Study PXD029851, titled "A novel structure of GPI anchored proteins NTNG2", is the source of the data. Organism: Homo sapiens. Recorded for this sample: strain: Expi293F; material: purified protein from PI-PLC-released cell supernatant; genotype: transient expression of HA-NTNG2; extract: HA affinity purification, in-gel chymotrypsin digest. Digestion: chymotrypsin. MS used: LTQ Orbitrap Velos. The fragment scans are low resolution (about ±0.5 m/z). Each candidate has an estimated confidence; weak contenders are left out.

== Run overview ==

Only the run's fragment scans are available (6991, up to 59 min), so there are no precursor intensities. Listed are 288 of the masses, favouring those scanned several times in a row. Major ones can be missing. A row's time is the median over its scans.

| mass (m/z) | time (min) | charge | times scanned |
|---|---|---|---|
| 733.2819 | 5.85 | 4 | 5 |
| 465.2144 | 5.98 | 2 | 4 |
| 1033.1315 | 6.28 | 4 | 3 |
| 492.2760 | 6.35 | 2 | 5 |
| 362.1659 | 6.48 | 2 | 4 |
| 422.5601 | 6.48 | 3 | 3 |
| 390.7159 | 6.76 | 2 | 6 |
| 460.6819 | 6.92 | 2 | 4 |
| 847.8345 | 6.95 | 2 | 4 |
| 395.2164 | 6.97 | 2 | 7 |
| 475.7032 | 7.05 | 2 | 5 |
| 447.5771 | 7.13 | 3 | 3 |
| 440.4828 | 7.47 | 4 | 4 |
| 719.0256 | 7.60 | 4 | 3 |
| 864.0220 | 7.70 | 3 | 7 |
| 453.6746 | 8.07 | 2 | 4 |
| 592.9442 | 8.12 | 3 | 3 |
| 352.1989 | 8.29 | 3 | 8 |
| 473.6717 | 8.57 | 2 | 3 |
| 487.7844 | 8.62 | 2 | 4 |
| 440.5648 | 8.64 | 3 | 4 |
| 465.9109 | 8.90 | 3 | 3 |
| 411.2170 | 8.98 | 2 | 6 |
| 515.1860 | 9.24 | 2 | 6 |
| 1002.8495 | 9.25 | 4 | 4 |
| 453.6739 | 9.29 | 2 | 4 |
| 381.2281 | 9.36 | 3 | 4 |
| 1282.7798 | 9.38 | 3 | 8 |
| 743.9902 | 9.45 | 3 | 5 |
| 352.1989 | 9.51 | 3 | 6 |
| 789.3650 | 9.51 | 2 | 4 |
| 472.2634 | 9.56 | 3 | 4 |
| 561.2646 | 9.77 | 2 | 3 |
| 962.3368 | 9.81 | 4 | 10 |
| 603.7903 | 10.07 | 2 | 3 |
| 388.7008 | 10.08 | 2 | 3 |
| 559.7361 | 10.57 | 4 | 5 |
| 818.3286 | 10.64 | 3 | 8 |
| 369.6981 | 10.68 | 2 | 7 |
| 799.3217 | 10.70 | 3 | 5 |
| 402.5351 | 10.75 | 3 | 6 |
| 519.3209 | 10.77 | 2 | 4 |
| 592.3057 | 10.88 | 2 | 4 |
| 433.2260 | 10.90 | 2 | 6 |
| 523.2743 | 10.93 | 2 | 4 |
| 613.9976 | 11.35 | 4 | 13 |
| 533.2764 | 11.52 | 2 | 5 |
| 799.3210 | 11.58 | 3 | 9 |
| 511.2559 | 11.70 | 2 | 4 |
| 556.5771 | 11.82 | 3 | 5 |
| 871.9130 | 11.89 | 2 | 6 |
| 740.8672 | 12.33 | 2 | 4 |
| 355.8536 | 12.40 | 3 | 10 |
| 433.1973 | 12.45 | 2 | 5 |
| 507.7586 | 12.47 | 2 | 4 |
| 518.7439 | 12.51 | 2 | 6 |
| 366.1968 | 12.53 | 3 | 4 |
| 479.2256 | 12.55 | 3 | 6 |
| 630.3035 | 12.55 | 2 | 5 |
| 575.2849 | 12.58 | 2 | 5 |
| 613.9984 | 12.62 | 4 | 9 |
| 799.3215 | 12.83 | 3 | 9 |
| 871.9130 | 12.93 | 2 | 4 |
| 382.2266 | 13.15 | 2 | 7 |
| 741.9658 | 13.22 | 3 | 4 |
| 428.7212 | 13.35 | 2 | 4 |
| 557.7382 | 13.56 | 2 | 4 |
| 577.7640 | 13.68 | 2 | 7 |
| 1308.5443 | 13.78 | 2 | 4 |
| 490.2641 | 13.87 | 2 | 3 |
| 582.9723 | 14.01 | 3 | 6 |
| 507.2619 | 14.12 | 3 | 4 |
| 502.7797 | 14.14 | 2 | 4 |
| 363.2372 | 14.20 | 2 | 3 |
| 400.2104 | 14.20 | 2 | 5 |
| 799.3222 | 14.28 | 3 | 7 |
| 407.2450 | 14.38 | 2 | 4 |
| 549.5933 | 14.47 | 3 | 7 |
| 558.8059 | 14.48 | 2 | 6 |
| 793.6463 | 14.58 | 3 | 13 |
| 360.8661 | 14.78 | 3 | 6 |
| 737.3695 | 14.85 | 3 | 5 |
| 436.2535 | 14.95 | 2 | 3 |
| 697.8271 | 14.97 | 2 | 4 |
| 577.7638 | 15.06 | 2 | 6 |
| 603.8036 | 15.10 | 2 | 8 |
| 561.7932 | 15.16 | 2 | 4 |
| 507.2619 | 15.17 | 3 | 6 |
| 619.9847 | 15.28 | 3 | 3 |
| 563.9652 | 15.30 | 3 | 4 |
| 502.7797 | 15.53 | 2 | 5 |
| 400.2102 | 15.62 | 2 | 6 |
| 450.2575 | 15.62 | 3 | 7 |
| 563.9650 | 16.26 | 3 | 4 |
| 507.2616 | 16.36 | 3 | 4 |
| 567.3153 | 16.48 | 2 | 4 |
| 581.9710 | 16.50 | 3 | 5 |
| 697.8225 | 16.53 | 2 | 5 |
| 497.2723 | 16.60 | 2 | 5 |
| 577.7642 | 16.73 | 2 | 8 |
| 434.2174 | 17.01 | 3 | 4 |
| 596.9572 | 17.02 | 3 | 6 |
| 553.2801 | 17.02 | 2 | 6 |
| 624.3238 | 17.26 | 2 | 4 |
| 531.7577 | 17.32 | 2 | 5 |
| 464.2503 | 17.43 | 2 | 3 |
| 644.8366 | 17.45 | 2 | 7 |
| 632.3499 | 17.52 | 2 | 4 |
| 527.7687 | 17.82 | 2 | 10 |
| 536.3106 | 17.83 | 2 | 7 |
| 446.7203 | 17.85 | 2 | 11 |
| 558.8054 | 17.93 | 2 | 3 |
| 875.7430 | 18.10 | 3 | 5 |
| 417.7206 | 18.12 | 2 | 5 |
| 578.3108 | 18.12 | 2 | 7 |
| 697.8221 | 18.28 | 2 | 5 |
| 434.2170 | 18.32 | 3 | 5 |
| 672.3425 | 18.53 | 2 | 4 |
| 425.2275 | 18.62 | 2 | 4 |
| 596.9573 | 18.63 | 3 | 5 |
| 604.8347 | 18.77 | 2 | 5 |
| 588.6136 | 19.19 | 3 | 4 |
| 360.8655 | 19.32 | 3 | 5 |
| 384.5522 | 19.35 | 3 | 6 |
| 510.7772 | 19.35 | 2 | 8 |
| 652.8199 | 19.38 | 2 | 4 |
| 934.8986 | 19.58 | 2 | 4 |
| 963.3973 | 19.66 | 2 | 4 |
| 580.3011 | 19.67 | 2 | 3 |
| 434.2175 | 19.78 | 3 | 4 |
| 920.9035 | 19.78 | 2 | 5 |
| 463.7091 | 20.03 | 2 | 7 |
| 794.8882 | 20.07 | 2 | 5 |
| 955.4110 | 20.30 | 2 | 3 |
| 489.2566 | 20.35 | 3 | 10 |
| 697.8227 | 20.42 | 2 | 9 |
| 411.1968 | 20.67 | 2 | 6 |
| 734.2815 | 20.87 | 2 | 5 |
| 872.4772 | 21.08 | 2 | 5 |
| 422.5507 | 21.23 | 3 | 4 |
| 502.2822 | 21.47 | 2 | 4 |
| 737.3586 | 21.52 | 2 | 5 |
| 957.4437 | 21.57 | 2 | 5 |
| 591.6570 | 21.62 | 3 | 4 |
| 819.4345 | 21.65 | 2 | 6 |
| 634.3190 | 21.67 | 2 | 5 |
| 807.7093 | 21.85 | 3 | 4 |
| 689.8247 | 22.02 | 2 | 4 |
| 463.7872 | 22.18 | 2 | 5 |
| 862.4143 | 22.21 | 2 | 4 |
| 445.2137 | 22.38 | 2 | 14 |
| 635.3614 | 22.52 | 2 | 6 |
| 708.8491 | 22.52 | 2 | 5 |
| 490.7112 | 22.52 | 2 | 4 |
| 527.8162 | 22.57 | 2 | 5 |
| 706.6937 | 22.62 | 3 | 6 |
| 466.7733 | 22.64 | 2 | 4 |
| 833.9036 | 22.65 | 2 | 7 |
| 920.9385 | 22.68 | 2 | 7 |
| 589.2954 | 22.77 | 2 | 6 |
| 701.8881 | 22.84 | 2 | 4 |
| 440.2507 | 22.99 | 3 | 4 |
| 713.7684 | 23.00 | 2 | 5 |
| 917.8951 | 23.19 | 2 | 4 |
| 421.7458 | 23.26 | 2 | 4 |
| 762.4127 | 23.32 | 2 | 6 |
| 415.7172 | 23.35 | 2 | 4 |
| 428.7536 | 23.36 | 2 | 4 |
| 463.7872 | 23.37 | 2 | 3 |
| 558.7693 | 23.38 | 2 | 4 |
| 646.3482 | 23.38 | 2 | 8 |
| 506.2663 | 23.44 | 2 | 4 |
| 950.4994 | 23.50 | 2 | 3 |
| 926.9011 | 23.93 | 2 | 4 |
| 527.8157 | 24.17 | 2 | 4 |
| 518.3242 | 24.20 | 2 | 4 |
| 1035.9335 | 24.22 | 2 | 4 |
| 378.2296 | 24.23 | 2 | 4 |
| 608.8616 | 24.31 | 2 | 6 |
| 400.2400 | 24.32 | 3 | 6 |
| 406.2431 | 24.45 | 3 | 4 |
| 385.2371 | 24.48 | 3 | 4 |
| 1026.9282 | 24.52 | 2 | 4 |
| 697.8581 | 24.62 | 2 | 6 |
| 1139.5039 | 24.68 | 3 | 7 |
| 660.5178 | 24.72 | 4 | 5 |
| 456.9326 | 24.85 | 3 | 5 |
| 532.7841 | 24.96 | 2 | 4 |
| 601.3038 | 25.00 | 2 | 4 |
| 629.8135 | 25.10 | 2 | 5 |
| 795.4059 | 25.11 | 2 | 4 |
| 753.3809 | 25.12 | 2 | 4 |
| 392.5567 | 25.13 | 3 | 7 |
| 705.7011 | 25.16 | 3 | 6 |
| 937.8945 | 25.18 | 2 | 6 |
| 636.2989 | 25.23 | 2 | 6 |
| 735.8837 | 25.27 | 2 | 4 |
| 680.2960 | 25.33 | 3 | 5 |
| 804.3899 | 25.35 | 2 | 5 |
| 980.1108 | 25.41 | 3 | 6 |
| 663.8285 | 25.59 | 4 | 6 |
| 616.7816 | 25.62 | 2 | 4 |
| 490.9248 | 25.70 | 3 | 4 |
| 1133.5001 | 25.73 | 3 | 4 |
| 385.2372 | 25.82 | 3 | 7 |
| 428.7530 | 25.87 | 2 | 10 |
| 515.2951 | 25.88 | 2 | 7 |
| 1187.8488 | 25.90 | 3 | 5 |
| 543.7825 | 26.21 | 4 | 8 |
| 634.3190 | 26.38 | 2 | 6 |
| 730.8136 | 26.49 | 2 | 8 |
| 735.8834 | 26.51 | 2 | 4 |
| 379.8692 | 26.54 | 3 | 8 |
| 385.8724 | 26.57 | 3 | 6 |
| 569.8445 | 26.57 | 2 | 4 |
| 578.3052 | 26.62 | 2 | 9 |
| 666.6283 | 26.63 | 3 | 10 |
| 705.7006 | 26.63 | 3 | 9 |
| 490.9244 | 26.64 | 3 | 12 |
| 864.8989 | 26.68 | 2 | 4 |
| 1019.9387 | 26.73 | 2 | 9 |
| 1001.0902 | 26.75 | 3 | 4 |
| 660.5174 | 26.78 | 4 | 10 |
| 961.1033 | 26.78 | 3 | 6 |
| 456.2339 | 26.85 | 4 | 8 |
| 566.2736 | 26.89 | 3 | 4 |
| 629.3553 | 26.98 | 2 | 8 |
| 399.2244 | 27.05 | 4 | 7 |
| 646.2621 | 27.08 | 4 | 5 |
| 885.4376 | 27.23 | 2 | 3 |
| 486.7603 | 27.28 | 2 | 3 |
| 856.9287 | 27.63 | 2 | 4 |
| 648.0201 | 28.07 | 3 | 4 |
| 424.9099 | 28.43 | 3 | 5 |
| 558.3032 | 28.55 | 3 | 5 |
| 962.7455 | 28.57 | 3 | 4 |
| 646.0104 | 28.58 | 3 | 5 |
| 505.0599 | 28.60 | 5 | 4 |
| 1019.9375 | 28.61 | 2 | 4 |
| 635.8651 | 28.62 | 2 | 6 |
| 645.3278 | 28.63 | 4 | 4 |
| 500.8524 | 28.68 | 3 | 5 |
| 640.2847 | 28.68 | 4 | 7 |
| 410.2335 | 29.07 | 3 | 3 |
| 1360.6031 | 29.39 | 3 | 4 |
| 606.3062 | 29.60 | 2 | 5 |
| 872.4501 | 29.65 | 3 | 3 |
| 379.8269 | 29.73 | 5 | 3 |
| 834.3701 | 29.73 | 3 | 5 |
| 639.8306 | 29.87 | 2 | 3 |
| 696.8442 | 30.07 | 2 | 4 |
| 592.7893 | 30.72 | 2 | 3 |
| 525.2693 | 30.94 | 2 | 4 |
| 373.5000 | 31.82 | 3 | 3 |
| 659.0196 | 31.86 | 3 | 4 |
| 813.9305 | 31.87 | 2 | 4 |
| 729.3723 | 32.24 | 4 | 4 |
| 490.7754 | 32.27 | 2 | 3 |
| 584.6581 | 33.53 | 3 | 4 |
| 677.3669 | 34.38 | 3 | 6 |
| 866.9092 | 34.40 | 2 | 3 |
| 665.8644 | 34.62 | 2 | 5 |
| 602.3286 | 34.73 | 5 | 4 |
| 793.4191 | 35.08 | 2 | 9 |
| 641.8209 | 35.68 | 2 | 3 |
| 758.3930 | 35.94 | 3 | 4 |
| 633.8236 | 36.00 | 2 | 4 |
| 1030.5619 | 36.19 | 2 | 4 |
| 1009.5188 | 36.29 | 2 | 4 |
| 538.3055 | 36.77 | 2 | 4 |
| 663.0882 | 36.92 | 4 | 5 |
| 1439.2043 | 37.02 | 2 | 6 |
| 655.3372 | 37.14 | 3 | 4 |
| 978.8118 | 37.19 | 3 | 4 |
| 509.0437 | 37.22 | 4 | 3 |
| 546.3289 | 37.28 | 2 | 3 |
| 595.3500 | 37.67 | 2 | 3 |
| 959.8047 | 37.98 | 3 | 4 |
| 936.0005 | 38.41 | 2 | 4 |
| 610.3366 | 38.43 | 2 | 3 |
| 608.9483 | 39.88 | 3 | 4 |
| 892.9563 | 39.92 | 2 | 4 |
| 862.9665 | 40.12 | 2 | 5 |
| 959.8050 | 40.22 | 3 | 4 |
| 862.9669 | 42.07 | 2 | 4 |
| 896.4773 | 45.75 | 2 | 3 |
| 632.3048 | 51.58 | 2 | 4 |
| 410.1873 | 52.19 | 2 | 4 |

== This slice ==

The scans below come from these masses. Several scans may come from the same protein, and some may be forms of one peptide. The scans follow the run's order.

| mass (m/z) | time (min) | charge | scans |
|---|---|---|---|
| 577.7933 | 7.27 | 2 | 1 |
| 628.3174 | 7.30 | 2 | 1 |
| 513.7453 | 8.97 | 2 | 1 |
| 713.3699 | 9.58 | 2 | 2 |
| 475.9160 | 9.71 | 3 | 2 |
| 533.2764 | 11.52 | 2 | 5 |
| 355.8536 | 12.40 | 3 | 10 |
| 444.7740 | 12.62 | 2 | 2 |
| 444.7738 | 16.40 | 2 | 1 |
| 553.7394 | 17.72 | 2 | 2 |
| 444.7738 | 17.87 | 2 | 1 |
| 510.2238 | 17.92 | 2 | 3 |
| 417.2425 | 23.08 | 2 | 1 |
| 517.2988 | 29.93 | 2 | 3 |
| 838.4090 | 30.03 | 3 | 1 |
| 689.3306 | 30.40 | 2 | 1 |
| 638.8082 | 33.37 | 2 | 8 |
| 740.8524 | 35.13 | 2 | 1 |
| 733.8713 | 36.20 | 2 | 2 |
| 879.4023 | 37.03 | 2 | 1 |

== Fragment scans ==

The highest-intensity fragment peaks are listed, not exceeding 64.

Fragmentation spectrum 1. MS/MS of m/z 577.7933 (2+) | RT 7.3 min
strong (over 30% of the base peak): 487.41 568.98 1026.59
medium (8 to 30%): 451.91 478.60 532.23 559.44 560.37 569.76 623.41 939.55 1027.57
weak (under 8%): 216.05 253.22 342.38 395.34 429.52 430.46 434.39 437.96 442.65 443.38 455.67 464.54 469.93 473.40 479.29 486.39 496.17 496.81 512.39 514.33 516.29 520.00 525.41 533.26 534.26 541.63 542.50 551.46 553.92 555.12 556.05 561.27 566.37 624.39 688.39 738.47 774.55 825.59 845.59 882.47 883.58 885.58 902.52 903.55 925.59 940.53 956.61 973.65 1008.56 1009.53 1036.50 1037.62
Peak identities: 253.22 y2, 451.91 b9^2, 487.41 b10^2, 532.23 b6, 568.98 prec-H2O^2, 623.41 y5, 624.39 y5+i, 688.39 b7, 882.47 y8, 883.58 y8+i, 885.58 b9-NH3, 902.52 b9, 903.55 b9+i, 939.55 y9, 940.53 y9+i, 973.65 b10, 1008.56 y10-H2O, 1026.59 y10, 1027.57 y10+i
Best candidate: KSGGSDRTIAY (prob. 0.99)
From: Galectin-3-binding protein (LGALS3BP, Q08380)

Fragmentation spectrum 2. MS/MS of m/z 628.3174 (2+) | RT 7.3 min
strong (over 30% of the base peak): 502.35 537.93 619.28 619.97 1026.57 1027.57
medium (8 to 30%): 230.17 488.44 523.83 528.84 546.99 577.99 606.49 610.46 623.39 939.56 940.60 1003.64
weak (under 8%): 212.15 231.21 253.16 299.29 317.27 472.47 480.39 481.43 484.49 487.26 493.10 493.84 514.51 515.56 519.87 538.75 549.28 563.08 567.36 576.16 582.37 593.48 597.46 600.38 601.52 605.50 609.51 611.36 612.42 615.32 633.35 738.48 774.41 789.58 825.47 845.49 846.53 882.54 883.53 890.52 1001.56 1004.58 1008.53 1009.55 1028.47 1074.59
Against scan 1, this peptide measures about 101.05 Da heavier. The peaks in common include scan 1's y2, y5, y8, y9 and y10. Moved by the same mass, divided by the ion's charge: that scan's b6 to 633.35 (b7 here), b7 to 789.58 (b8 here), b9 to 1003.64 (b10 here), b9^2 to 502.35 (b10^2 here), b10 to 1074.59 (b11 here).
Peak identities: 212.15 b2-H2O, 230.17 b2, 253.16 y2, 299.29 b3-H2O, 317.27 b3, 502.35 b10^2, 528.84 b11-H2O^2, 537.93 b11^2, 577.99 y11^2, 606.49 y5-NH3, 615.32 b7-H2O, 619.28 prec-H2O^2, 623.39 y5, 633.35 b7, 738.48 y6, 789.58 b8, 825.47 y7, 882.54 y8, 883.53 y8+i, 890.52 b9, 939.56 y9, 940.60 y9+i, 1003.64 b10, 1004.58 b10+i, 1008.53 y10-H2O, 1026.57 y10, 1027.57 y10+i, 1074.59 b11
Best candidate: TKSGGSDRTIAY (prob. 0.99)
From: Galectin-3-binding protein (LGALS3BP, Q08380)

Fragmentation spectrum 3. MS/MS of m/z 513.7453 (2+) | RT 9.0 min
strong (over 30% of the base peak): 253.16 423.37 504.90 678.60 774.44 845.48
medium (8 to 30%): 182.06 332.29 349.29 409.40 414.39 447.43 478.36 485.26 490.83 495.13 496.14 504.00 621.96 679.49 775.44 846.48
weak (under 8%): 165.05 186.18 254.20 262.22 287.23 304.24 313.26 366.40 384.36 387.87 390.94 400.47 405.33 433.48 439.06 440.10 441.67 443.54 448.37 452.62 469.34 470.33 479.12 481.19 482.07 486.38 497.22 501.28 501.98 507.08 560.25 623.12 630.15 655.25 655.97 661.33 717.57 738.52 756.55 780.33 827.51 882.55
Compared with scan 1, the neutral mass is about 128.10 Da lighter. The peaks in common include that scan's y2 and y8. Moved by the same mass, divided by the ion's charge: that scan's b7 to 560.25 (b6 here), b9 to 774.44 (b8 here), b10 to 845.48 (b9 here), b10^2 to 423.37 (b9^2 here).
Peak identities: 182.06 y1, 253.16 y2, 366.40 y3, 423.37 b9^2, 504.90 prec-H2O^2, 560.25 b6, 661.33 b7, 738.52 y6, 756.55 b8-H2O, 774.44 b8, 775.44 b8+i, 827.51 b9-H2O, 845.48 b9, 846.48 b9+i, 882.55 y8
Best candidate: SGGSDRTIAY (prob. 0.99)
From: Galectin-3-binding protein (LGALS3BP, Q08380)

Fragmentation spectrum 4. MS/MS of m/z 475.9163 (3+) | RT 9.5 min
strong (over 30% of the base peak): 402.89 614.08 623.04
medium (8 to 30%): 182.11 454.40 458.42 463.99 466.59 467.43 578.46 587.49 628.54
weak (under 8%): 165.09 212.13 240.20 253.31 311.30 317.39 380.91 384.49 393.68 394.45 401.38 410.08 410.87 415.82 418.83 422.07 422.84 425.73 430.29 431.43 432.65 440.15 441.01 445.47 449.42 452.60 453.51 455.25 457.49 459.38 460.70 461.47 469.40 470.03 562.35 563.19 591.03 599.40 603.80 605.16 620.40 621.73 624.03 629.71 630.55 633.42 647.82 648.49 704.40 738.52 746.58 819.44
Compared with scan 2, this peptide measures about 170.11 Da heavier. Shared peaks include scan 2's y2. Moved by the same mass, divided by the ion's charge: scan 2's b10^2 to 587.49 (b12^2 here), b11^2 to 623.04 (b13^2 here).
Peak identities: 182.11 y1, 253.31 y2, 449.42 y4-H2O, 467.43 y4, 469.40 b5-H2O, 587.49 b12^2, 614.08 b13-H2O^2, 623.04 b13^2, 628.54 y12^2
Best candidate: GLTKSGGSDRTIAY (prob. 0.99)
From: Galectin-3-binding protein (LGALS3BP, Q08380)

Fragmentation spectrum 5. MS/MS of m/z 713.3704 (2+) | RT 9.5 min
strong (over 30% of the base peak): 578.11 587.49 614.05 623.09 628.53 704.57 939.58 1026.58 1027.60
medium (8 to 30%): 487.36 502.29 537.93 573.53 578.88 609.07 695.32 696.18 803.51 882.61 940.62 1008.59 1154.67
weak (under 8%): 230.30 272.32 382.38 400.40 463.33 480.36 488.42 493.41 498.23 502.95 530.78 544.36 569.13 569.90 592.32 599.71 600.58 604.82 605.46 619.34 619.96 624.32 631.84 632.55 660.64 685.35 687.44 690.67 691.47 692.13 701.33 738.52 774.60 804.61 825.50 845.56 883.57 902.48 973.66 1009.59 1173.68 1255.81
The same neutral mass as scan 4, in a different charge state and at about the same time. The peaks in common include scan 4's b12^2, b13^2 and y12^2.
Peak identities: 272.32 b3, 382.38 b4-H2O, 400.40 b4, 487.36 b5, 488.42 b5+i, 544.36 b6, 578.11 y11^2, 587.49 b12^2, 605.46 y5-H2O, 623.09 b13^2, 628.53 y12^2, 704.57 prec-H2O^2, 738.52 y6, 803.51 b9, 804.61 b9+i, 825.50 y7, 882.61 y8, 883.57 y8+i, 939.58 y9, 940.62 y9+i, 1008.59 y10-H2O, 1026.58 y10, 1027.60 y10+i, 1154.67 y11, 1173.68 b12, 1255.81 y12
Best candidate: GLTKSGGSDRTIAY (prob. 0.99)
From: Galectin-3-binding protein (LGALS3BP, Q08380)

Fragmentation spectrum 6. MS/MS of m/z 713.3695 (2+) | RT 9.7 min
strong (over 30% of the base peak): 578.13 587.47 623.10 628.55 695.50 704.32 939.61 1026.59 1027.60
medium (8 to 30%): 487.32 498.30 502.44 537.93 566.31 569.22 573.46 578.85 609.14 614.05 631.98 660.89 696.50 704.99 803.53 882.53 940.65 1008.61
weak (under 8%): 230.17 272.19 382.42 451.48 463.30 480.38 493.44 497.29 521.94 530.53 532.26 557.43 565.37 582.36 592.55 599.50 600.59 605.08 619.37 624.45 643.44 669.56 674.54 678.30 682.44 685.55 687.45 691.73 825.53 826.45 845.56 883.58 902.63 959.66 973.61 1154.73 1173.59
Same precursor as scan 5 and at about the same time. Recurring here: scan 5's b12^2, y7, y8, y9, y10, y11, y11^2 and y12^2.
Peak identities: 272.19 b3, 382.42 b4-H2O, 487.32 b5, 573.46 a7, 578.13 y11^2, 587.47 b12^2, 623.10 b13^2 or y5, 628.55 y12^2, 704.32 prec-H2O^2, 803.53 b9, 825.53 y7, 882.53 y8, 883.58 y8+i, 939.61 y9, 940.65 y9+i, 959.66 b10, 1008.61 y10-H2O, 1026.59 y10, 1027.60 y10+i, 1154.73 y11, 1173.59 b12
Best candidate: GLTKSGGSDRTIAY (prob. 0.99)
From: Galectin-3-binding protein (LGALS3BP, Q08380)

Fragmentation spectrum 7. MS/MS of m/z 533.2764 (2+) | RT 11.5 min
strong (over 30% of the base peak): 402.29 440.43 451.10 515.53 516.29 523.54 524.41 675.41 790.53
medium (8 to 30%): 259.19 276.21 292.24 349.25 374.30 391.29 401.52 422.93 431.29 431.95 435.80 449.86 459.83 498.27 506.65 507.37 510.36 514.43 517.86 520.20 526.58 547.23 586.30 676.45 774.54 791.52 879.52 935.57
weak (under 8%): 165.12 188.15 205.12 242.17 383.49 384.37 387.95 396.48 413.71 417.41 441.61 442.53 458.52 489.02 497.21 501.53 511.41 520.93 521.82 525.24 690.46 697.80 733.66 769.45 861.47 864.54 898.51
Peak identities: 188.15 y1-NH3, 205.12 y1, 259.19 b2-NH3, 276.21 b2, 292.24 y2, 374.30 b3-NH3 or y3-NH3, 391.29 y3 or b3, 431.29 b7^2, 459.83 y7^2, 524.41 prec-H2O^2, 675.41 y5 or b5, 774.54 b6, 790.53 y6, 791.52 y6+i, 861.47 b7
Best candidate: FQDKRVSW (prob. 0.99)
From: Galectin-3-binding protein (LGALS3BP, Q08380)

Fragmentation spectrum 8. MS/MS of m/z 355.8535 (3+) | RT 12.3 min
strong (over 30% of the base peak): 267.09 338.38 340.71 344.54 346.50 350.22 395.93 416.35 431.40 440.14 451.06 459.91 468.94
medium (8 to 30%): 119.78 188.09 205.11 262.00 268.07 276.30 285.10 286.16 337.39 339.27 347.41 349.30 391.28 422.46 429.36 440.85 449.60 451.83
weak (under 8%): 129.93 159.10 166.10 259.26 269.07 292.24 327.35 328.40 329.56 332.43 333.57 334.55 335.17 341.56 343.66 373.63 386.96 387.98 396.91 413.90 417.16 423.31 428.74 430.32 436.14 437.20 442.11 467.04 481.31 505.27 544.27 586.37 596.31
The same neutral mass as scan 7, at another charge. The peaks in common include that scan's b2, b7^2, y1, y2 and y7^2.
Peak identities: 159.10 Imm-W, 205.11 y1, 276.30 b2, 292.24 y2, 338.38 y5^2 or b5^2, 350.22 prec-H2O^3, 391.28 y3 or b3, 395.93 y6^2, 422.46 b7-H2O^2, 431.40 b7^2, 459.91 y7^2
Best candidate: FQDKRVSW (prob. 0.99)
From: Galectin-3-binding protein (LGALS3BP, Q08380)

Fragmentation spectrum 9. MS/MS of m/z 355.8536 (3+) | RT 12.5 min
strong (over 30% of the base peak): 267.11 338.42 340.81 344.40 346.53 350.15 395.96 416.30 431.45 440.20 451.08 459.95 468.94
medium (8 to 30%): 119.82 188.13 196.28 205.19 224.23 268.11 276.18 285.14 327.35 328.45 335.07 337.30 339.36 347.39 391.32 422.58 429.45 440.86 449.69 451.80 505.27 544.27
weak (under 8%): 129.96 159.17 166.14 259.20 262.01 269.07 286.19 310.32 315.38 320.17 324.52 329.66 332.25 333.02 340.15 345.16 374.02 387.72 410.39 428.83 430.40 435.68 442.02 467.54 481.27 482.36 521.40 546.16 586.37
The same precursor as scan 8 and at about the same time. Recurring here: that scan's b2, b7^2, y1, y6^2 and y7^2.
Peak identities: 159.17 Imm-W, 205.19 y1, 276.18 b2, 338.42 y5^2 or b5^2, 350.15 prec-H2O^3, 391.32 y3 or b3, 395.96 y6^2, 431.45 b7^2, 459.95 y7^2
Best candidate: FQDKRVSW (prob. 0.99)
From: Galectin-3-binding protein (LGALS3BP, Q08380)

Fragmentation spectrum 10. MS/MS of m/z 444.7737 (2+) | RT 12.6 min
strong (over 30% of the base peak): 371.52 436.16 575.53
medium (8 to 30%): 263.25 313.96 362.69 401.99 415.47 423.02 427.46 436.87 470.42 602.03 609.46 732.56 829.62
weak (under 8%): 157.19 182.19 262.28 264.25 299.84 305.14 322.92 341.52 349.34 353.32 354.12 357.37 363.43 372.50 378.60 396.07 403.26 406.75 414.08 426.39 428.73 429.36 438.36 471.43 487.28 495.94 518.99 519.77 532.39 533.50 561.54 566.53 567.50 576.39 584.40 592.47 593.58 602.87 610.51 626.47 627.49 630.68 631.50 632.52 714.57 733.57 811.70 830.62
Peak identities: 263.25 y2, 313.96 b5^2, 357.37 b3, 436.16 prec-H2O^2, 470.42 b4, 471.43 b4+i, 532.39 y4, 533.50 y4+i, 609.46 b5-NH3, 610.51 b5-NH3+i, 626.47 b5, 627.49 b5+i, 631.50 y5, 632.52 y5+i, 714.57 y6-H2O, 732.56 y6, 733.57 y6+i
Best candidate: RTVIRPF (prob. 0.99)
From: Galectin-3-binding protein (LGALS3BP, Q08380)

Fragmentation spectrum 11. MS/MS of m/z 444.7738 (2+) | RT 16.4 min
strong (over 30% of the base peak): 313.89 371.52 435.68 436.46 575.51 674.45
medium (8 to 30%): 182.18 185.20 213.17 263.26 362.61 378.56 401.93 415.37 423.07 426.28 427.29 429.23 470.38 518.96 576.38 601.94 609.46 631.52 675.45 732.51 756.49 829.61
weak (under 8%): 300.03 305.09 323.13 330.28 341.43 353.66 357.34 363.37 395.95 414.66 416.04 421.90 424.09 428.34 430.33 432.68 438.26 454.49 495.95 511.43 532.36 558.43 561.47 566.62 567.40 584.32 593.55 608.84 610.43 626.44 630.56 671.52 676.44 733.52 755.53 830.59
Same precursor as scan 10, but 4 min later. Recurring here: scan 10's b3, b4, b5, b5^2, y2, y4, y5 and y6.
Peak identities: 263.26 y2, 313.89 b5^2, 357.34 b3, 362.61 b6^2, 435.68 prec-H2O^2, 470.38 b4, 532.36 y4, 609.46 b5-NH3, 610.43 b5-NH3+i, 626.44 b5, 631.52 y5, 732.51 y6, 733.52 y6+i
Best candidate: RTVIRPF (prob. 0.99)
From: Galectin-3-binding protein (LGALS3BP, Q08380)

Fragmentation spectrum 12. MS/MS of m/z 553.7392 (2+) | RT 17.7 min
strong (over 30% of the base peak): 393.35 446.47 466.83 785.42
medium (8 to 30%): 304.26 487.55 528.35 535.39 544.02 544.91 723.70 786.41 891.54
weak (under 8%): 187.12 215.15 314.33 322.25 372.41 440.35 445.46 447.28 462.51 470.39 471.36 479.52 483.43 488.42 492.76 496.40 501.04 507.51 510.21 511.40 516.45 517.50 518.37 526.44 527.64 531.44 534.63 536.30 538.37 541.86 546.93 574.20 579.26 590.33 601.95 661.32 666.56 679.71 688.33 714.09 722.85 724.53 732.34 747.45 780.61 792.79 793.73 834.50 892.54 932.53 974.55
Peak identities: 304.26 b3-H2O, 322.25 b3, 393.35 y7^2, 466.83 y8^2, 528.35 y5, 544.91 prec-H2O^2, 579.26 b5, 688.33 y6, 747.45 b7, 785.42 y7, 932.53 y8
Best candidate: SSFPC[+57.0215]PAGHF (prob. 0.99)
From: Galectin-3-binding protein (LGALS3BP, Q08380)

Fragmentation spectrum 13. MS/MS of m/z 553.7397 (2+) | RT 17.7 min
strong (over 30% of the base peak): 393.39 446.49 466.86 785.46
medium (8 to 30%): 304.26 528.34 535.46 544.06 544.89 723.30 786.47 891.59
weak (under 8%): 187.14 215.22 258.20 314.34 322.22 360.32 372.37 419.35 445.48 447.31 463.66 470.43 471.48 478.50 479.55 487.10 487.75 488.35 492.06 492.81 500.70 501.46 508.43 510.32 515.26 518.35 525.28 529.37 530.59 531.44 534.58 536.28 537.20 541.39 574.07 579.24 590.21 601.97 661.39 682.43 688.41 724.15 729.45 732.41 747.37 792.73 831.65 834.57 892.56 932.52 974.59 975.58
Same precursor as scan 12 and at about the same time. Recurring here: that scan's b5, b7, y5, y6, y7, y7^2, y8 and y8^2.
Peak identities: 304.26 b3-H2O, 322.22 b3, 360.32 y3, 393.39 y7^2, 466.86 y8^2, 528.34 y5, 529.37 y5+i, 544.89 prec-H2O^2, 579.24 b5, 688.41 y6, 747.37 b7, 785.46 y7, 786.47 y7+i, 932.52 y8
Best candidate: SSFPC[+57.0215]PAGHF (prob. 0.99)
From: Galectin-3-binding protein (LGALS3BP, Q08380)

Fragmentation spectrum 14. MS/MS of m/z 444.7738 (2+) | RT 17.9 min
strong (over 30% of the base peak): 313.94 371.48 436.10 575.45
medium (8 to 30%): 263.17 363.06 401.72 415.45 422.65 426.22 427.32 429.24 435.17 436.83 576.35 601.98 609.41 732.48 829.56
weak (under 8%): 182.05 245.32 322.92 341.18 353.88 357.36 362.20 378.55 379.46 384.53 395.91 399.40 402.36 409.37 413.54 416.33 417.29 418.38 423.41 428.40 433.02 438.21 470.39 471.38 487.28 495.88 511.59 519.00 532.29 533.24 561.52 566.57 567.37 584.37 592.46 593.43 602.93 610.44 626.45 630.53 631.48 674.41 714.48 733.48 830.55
Same precursor as scan 11. Recurring here: scan 11's b3, b4, b5, b5^2, y2, y4, y5 and y6.
Peak identities: 263.17 y2, 313.94 b5^2, 357.36 b3, 436.10 prec-H2O^2, 470.39 b4, 471.38 b4+i, 532.29 y4, 609.41 b5-NH3, 610.44 b5-NH3+i, 626.45 b5, 631.48 y5, 714.48 y6-H2O, 732.48 y6, 733.48 y6+i
Best candidate: RTVIRPF (prob. 0.95)
From: Galectin-3-binding protein (LGALS3BP, Q08380)

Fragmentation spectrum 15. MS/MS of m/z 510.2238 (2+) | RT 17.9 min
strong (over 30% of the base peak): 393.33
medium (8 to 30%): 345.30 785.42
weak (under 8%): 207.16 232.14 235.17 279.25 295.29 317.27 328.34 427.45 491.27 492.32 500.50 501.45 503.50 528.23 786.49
Against scan 12, this peptide measures about 87.03 Da lighter. Recurring here: scan 12's y5, y7 and y7^2. Moved by the same mass: that scan's b3 to 235.17 (b2 here), b5 to 492.32 (b4 here).
Peak identities: 207.16 a2, 235.17 b2, 393.33 y7^2, 492.32 b4, 501.45 prec-H2O^2, 528.23 y5, 785.42 y7, 786.49 y7+i
Best candidate: SFPC[+57.0215]PAGHF (prob. 0.85)
From: Galectin-3-binding protein (LGALS3BP, Q08380)

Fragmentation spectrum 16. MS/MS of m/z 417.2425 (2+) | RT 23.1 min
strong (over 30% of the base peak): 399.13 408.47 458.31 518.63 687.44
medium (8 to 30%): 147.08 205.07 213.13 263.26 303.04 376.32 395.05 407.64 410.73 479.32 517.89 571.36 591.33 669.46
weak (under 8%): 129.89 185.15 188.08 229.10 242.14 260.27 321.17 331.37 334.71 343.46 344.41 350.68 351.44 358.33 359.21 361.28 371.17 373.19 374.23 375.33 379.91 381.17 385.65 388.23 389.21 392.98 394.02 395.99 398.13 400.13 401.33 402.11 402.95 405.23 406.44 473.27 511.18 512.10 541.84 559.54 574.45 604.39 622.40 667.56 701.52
Peak identities: 147.08 y1, 242.14 y2-H2O, 260.27 y2, 263.26 b2, 358.33 b3-H2O, 361.28 y3, 376.32 b3, 408.47 prec-H2O^2, 458.31 y4, 473.27 b4, 571.36 y5, 574.45 b5, 669.46 b6-H2O, 687.44 b6
Best candidate: VYLPTIQ (prob. 0.99)
From: Galectin-3-binding protein (LGALS3BP, Q08380)

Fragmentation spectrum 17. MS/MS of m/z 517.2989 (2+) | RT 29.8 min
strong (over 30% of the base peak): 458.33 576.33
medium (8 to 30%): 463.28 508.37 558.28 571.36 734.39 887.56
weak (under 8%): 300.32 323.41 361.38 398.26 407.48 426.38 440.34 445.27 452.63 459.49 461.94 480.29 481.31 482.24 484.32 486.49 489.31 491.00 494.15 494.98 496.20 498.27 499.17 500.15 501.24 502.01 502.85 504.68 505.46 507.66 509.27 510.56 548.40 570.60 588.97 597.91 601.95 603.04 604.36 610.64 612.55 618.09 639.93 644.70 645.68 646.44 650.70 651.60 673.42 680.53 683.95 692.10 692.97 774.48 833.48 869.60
Against scan 16, this peptide measures about 200.11 Da heavier. Shared peaks include that scan's y4 and y5. Shifted by that mass: that scan's b2 to 463.28 (b4 here), b3 to 576.33 (b5 here), b4 to 673.42 (b6 here), b5 to 774.48 (b7 here), b6 to 887.56 (b8 here).
Peak identities: 300.32 b3, 445.27 b4-H2O, 458.33 y4, 459.49 y4+i, 463.28 b4, 508.37 prec-H2O^2, 548.40 a5, 558.28 b5-H2O, 571.36 y5, 576.33 b5, 673.42 b6, 734.39 y6, 774.48 b7, 833.48 y7, 869.60 b8-H2O, 887.56 b8
Best candidate: SLVYLPTIQ (prob. 0.99)
From: Galectin-3-binding protein (LGALS3BP, Q08380)

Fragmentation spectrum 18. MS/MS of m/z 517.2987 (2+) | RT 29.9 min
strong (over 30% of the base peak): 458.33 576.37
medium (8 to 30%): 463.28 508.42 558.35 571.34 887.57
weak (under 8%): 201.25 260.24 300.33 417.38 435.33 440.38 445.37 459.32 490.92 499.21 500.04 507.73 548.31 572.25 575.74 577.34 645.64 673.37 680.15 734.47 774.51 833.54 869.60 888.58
The same precursor as scan 17 and at about the same time. Recurring here: that scan's b4, b5, b7, b8, y4, y5, y6 and y7.
Peak identities: 260.24 y2, 300.33 b3, 458.33 y4, 459.32 y4+i, 463.28 b4, 508.42 prec-H2O^2, 548.31 a5, 558.35 b5-H2O, 571.34 y5, 572.25 y5+i, 576.37 b5, 577.34 b5+i, 734.47 y6, 774.51 b7, 833.54 y7, 869.60 b8-H2O, 887.57 b8, 888.58 b8+i
Best candidate: SLVYLPTIQ (prob. 0.99)
From: Galectin-3-binding protein (LGALS3BP, Q08380)

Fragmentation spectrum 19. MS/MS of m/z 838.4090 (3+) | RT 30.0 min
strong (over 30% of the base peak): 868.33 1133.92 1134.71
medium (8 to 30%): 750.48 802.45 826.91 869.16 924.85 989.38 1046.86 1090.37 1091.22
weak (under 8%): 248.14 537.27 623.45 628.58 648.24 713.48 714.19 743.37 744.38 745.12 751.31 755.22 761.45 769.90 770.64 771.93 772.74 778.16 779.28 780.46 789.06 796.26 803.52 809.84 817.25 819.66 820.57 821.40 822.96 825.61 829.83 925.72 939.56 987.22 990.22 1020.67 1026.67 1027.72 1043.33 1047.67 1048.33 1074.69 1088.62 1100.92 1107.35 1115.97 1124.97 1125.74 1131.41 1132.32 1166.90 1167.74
Relative to scan 4, this peptide measures about 1087.48 Da heavier. Recurring here: that scan's y12^2. Moved by the same mass, divided by the ion's charge: scan 4's b12^2 to 1131.41 (b22^2 here), b13^2 to 1166.90 (b23^2 here).
Peak identities: 628.58 y12^2, 713.48 y14^2, 744.38 b14^2, 750.48 y22-H2O^3 or y22-NH3^3, 778.16 b23^3, 779.28 b7, 780.46 b7+i, 868.33 y17^2, 924.85 y18^2, 989.38 y19^2, 1026.67 y10, 1027.72 y10+i, 1046.86 y20^2, 1090.37 y21^2, 1131.41 b22^2, 1133.92 y22^2, 1166.90 b23^2
Best candidate: SC[+57.0215]SSDELPVLGLTKSGGSDRTIAY (prob. 0.99)
From: Galectin-3-binding protein (LGALS3BP, Q08380)

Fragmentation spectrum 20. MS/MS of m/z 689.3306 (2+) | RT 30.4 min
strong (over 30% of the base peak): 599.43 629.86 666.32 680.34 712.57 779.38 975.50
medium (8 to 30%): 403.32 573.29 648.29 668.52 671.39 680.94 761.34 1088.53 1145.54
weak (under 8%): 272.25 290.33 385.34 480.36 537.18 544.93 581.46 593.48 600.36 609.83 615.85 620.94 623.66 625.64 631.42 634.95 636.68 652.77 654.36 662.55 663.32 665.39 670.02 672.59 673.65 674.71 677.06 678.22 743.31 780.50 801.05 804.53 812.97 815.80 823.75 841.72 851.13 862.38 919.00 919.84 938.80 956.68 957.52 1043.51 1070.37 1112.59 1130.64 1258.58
Peak identities: 272.25 y3-H2O, 290.33 y3, 385.34 y4-H2O, 403.32 y4, 537.18 b5, 581.46 y6-H2O, 599.43 y6, 600.36 y6+i, 648.29 b6-H2O, 666.32 b6, 680.34 prec-H2O^2, 712.57 y7, 761.34 b7-H2O, 779.38 b7, 780.50 b7+i, 956.68 y9, 975.50 b9, 1088.53 b10, 1112.59 y11-H2O, 1145.54 b11, 1258.58 b12
Best candidate: SC[+57.0215]SSDELPVLGLT (prob. 0.99)
From: Galectin-3-binding protein (LGALS3BP, Q08380)

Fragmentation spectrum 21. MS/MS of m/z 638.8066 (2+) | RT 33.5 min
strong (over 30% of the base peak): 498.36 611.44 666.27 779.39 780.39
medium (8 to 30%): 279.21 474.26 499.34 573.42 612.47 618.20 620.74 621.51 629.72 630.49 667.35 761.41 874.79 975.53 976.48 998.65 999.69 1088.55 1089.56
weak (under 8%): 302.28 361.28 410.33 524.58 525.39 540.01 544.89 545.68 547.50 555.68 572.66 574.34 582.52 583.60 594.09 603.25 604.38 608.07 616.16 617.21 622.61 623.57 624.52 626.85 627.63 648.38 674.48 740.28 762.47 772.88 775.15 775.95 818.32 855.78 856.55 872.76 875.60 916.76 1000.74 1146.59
Compared with scan 20, the neutral mass is about 101.05 Da lighter. Shared peaks include that scan's b6, b7, b9 and b10. Moved by the same mass: scan 20's y4 to 302.28 (y3 here), y6 to 498.36 (y5 here), y7 to 611.44 (y6 here).
Peak identities: 302.28 y3, 498.36 y5, 499.34 y5+i, 611.44 y6, 612.47 y6+i, 629.72 prec-H2O^2, 666.27 b6, 667.35 b6+i, 761.41 b7-H2O, 762.47 b7-H2O+i, 779.39 b7, 780.39 b7+i, 975.53 b9, 976.48 b9+i, 1088.55 b10, 1089.56 b10+i
Best candidate: SC[+57.0215]SSDELPVLGL (prob. 0.99)
From: Galectin-3-binding protein (LGALS3BP, Q08380)

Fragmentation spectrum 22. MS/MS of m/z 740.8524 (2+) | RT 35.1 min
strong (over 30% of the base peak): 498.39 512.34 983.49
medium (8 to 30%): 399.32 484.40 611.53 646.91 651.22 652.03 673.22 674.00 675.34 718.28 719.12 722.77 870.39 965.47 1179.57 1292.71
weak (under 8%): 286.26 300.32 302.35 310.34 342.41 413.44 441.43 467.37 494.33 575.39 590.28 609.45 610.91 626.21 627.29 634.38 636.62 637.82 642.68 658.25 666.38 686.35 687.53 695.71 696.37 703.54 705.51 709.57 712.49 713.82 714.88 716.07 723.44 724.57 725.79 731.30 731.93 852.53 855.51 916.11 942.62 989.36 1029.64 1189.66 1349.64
Compared with scan 21, the neutral mass is about 204.09 Da heavier. Shared peaks include that scan's y3, y5 and y6. Moved by the same mass: scan 21's b6 to 870.39 (b8 here), b7 to 983.49 (b9 here), b9 to 1179.57 (b11 here), b10 to 1292.71 (b12 here).
Peak identities: 302.35 y3, 498.39 y5, 611.53 y6, 626.21 b6, 627.29 b6+i, 731.93 prec-H2O^2, 855.51 y8, 870.39 b8, 942.62 y9, 965.47 b9-H2O, 983.49 b9, 1029.64 y10, 1179.57 b11, 1189.66 y11, 1292.71 b12, 1349.64 b13
Best candidate: GFSC[+57.0215]SSDELPVLGL (prob. 0.99)
From: Galectin-3-binding protein (LGALS3BP, Q08380)

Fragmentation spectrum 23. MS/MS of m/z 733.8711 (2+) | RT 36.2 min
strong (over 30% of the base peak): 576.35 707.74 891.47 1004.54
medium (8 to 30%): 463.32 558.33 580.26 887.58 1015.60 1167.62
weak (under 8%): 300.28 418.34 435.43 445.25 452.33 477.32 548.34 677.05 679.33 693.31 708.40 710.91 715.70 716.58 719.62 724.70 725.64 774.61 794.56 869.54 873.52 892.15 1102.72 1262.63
Compared with scan 17, the neutral mass is about 433.14 Da heavier. Recurring here: scan 17's b3, b4, b5, b7 and b8. Shifted by that mass: scan 17's y4 to 891.47 (y7 here), y5 to 1004.54 (y8 here), y6 to 1167.62 (y9 here).
Peak identities: 300.28 b3, 445.25 b4-H2O, 452.33 y3, 463.32 b4, 548.34 a5, 558.33 b5-H2O, 576.35 b5, 580.26 y4, 693.31 y5, 774.61 b7, 869.54 b8-H2O, 887.58 b8, 891.47 y7, 1004.54 y8, 1015.60 b9, 1102.72 b10, 1167.62 y9, 1262.63 b11
Best candidate: SLVYLPTIQSC[+57.0215]W (prob. 0.99)
From: Galectin-3-binding protein (LGALS3BP, Q08380)

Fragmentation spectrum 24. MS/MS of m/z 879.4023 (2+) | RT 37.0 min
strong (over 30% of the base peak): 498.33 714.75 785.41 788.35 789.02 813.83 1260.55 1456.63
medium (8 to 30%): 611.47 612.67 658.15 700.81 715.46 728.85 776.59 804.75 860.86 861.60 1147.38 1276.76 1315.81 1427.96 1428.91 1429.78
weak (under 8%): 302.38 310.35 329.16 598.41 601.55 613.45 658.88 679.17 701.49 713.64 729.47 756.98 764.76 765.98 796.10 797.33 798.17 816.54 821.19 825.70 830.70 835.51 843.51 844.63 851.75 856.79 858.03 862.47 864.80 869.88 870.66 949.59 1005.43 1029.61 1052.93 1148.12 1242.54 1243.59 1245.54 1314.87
Compared with scan 22, the neutral mass is about 277.10 Da heavier. The peaks in common include that scan's y5, y6 and y10. Shifted by that mass: scan 22's b8 to 1147.38 (b10 here), b9 to 1260.55 (b11 here), b11 to 1456.63 (b13 here).
Peak identities: 498.33 y5, 611.47 y6, 788.35 a7, 1029.61 y10, 1147.38 b10, 1242.54 b11-H2O, 1260.55 b11, 1276.76 y12, 1456.63 b13
Best candidate: NYGFSC[+57.0215]SSDELPVLGL (prob. 0.90)
From: Galectin-3-binding protein (LGALS3BP, Q08380)

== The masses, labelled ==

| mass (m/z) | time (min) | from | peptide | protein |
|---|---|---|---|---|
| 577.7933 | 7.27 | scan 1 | KSGGSDRTIAY | LGALS3BP |
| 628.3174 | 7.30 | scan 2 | TKSGGSDRTIAY | LGALS3BP |
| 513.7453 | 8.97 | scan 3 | SGGSDRTIAY | LGALS3BP |
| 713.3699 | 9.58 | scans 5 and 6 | GLTKSGGSDRTIAY | LGALS3BP |
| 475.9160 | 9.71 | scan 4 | GLTKSGGSDRTIAY | LGALS3BP |
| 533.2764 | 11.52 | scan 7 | FQDKRVSW | LGALS3BP |
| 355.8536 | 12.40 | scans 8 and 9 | FQDKRVSW | LGALS3BP |
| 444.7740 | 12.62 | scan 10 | RTVIRPF | LGALS3BP |
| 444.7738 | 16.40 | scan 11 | RTVIRPF | LGALS3BP |
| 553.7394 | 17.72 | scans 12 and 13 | SSFPC[+57.0215]PAGHF | LGALS3BP |
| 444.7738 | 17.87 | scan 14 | RTVIRPF | LGALS3BP |
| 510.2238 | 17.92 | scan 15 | SFPC[+57.0215]PAGHF | LGALS3BP |
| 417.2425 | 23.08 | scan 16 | VYLPTIQ | LGALS3BP |
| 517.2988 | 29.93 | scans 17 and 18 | SLVYLPTIQ | LGALS3BP |
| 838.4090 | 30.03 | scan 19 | SC[+57.0215]SSDELPVLGLTKSGGSDRTIAY | LGALS3BP |
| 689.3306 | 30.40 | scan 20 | SC[+57.0215]SSDELPVLGLT | LGALS3BP |
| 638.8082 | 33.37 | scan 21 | SC[+57.0215]SSDELPVLGL | LGALS3BP |
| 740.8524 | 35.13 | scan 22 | GFSC[+57.0215]SSDELPVLGL | LGALS3BP |
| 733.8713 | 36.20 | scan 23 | SLVYLPTIQSC[+57.0215]W | LGALS3BP |
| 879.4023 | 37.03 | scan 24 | NYGFSC[+57.0215]SSDELPVLGL | LGALS3BP |

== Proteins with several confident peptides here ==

- Scans 1, 2, 3, 4, 5, 6, 7, 8, 9, 10, 11, 12, 13, 14, 15, 16, 17, 18, 19, 20, 21, 22, 23 and 24: 16 peptides of Galectin-3-binding protein (LGALS3BP, Q08380). These scans cover residues 471-518, 557-566 and 570-576 of its 585 residues.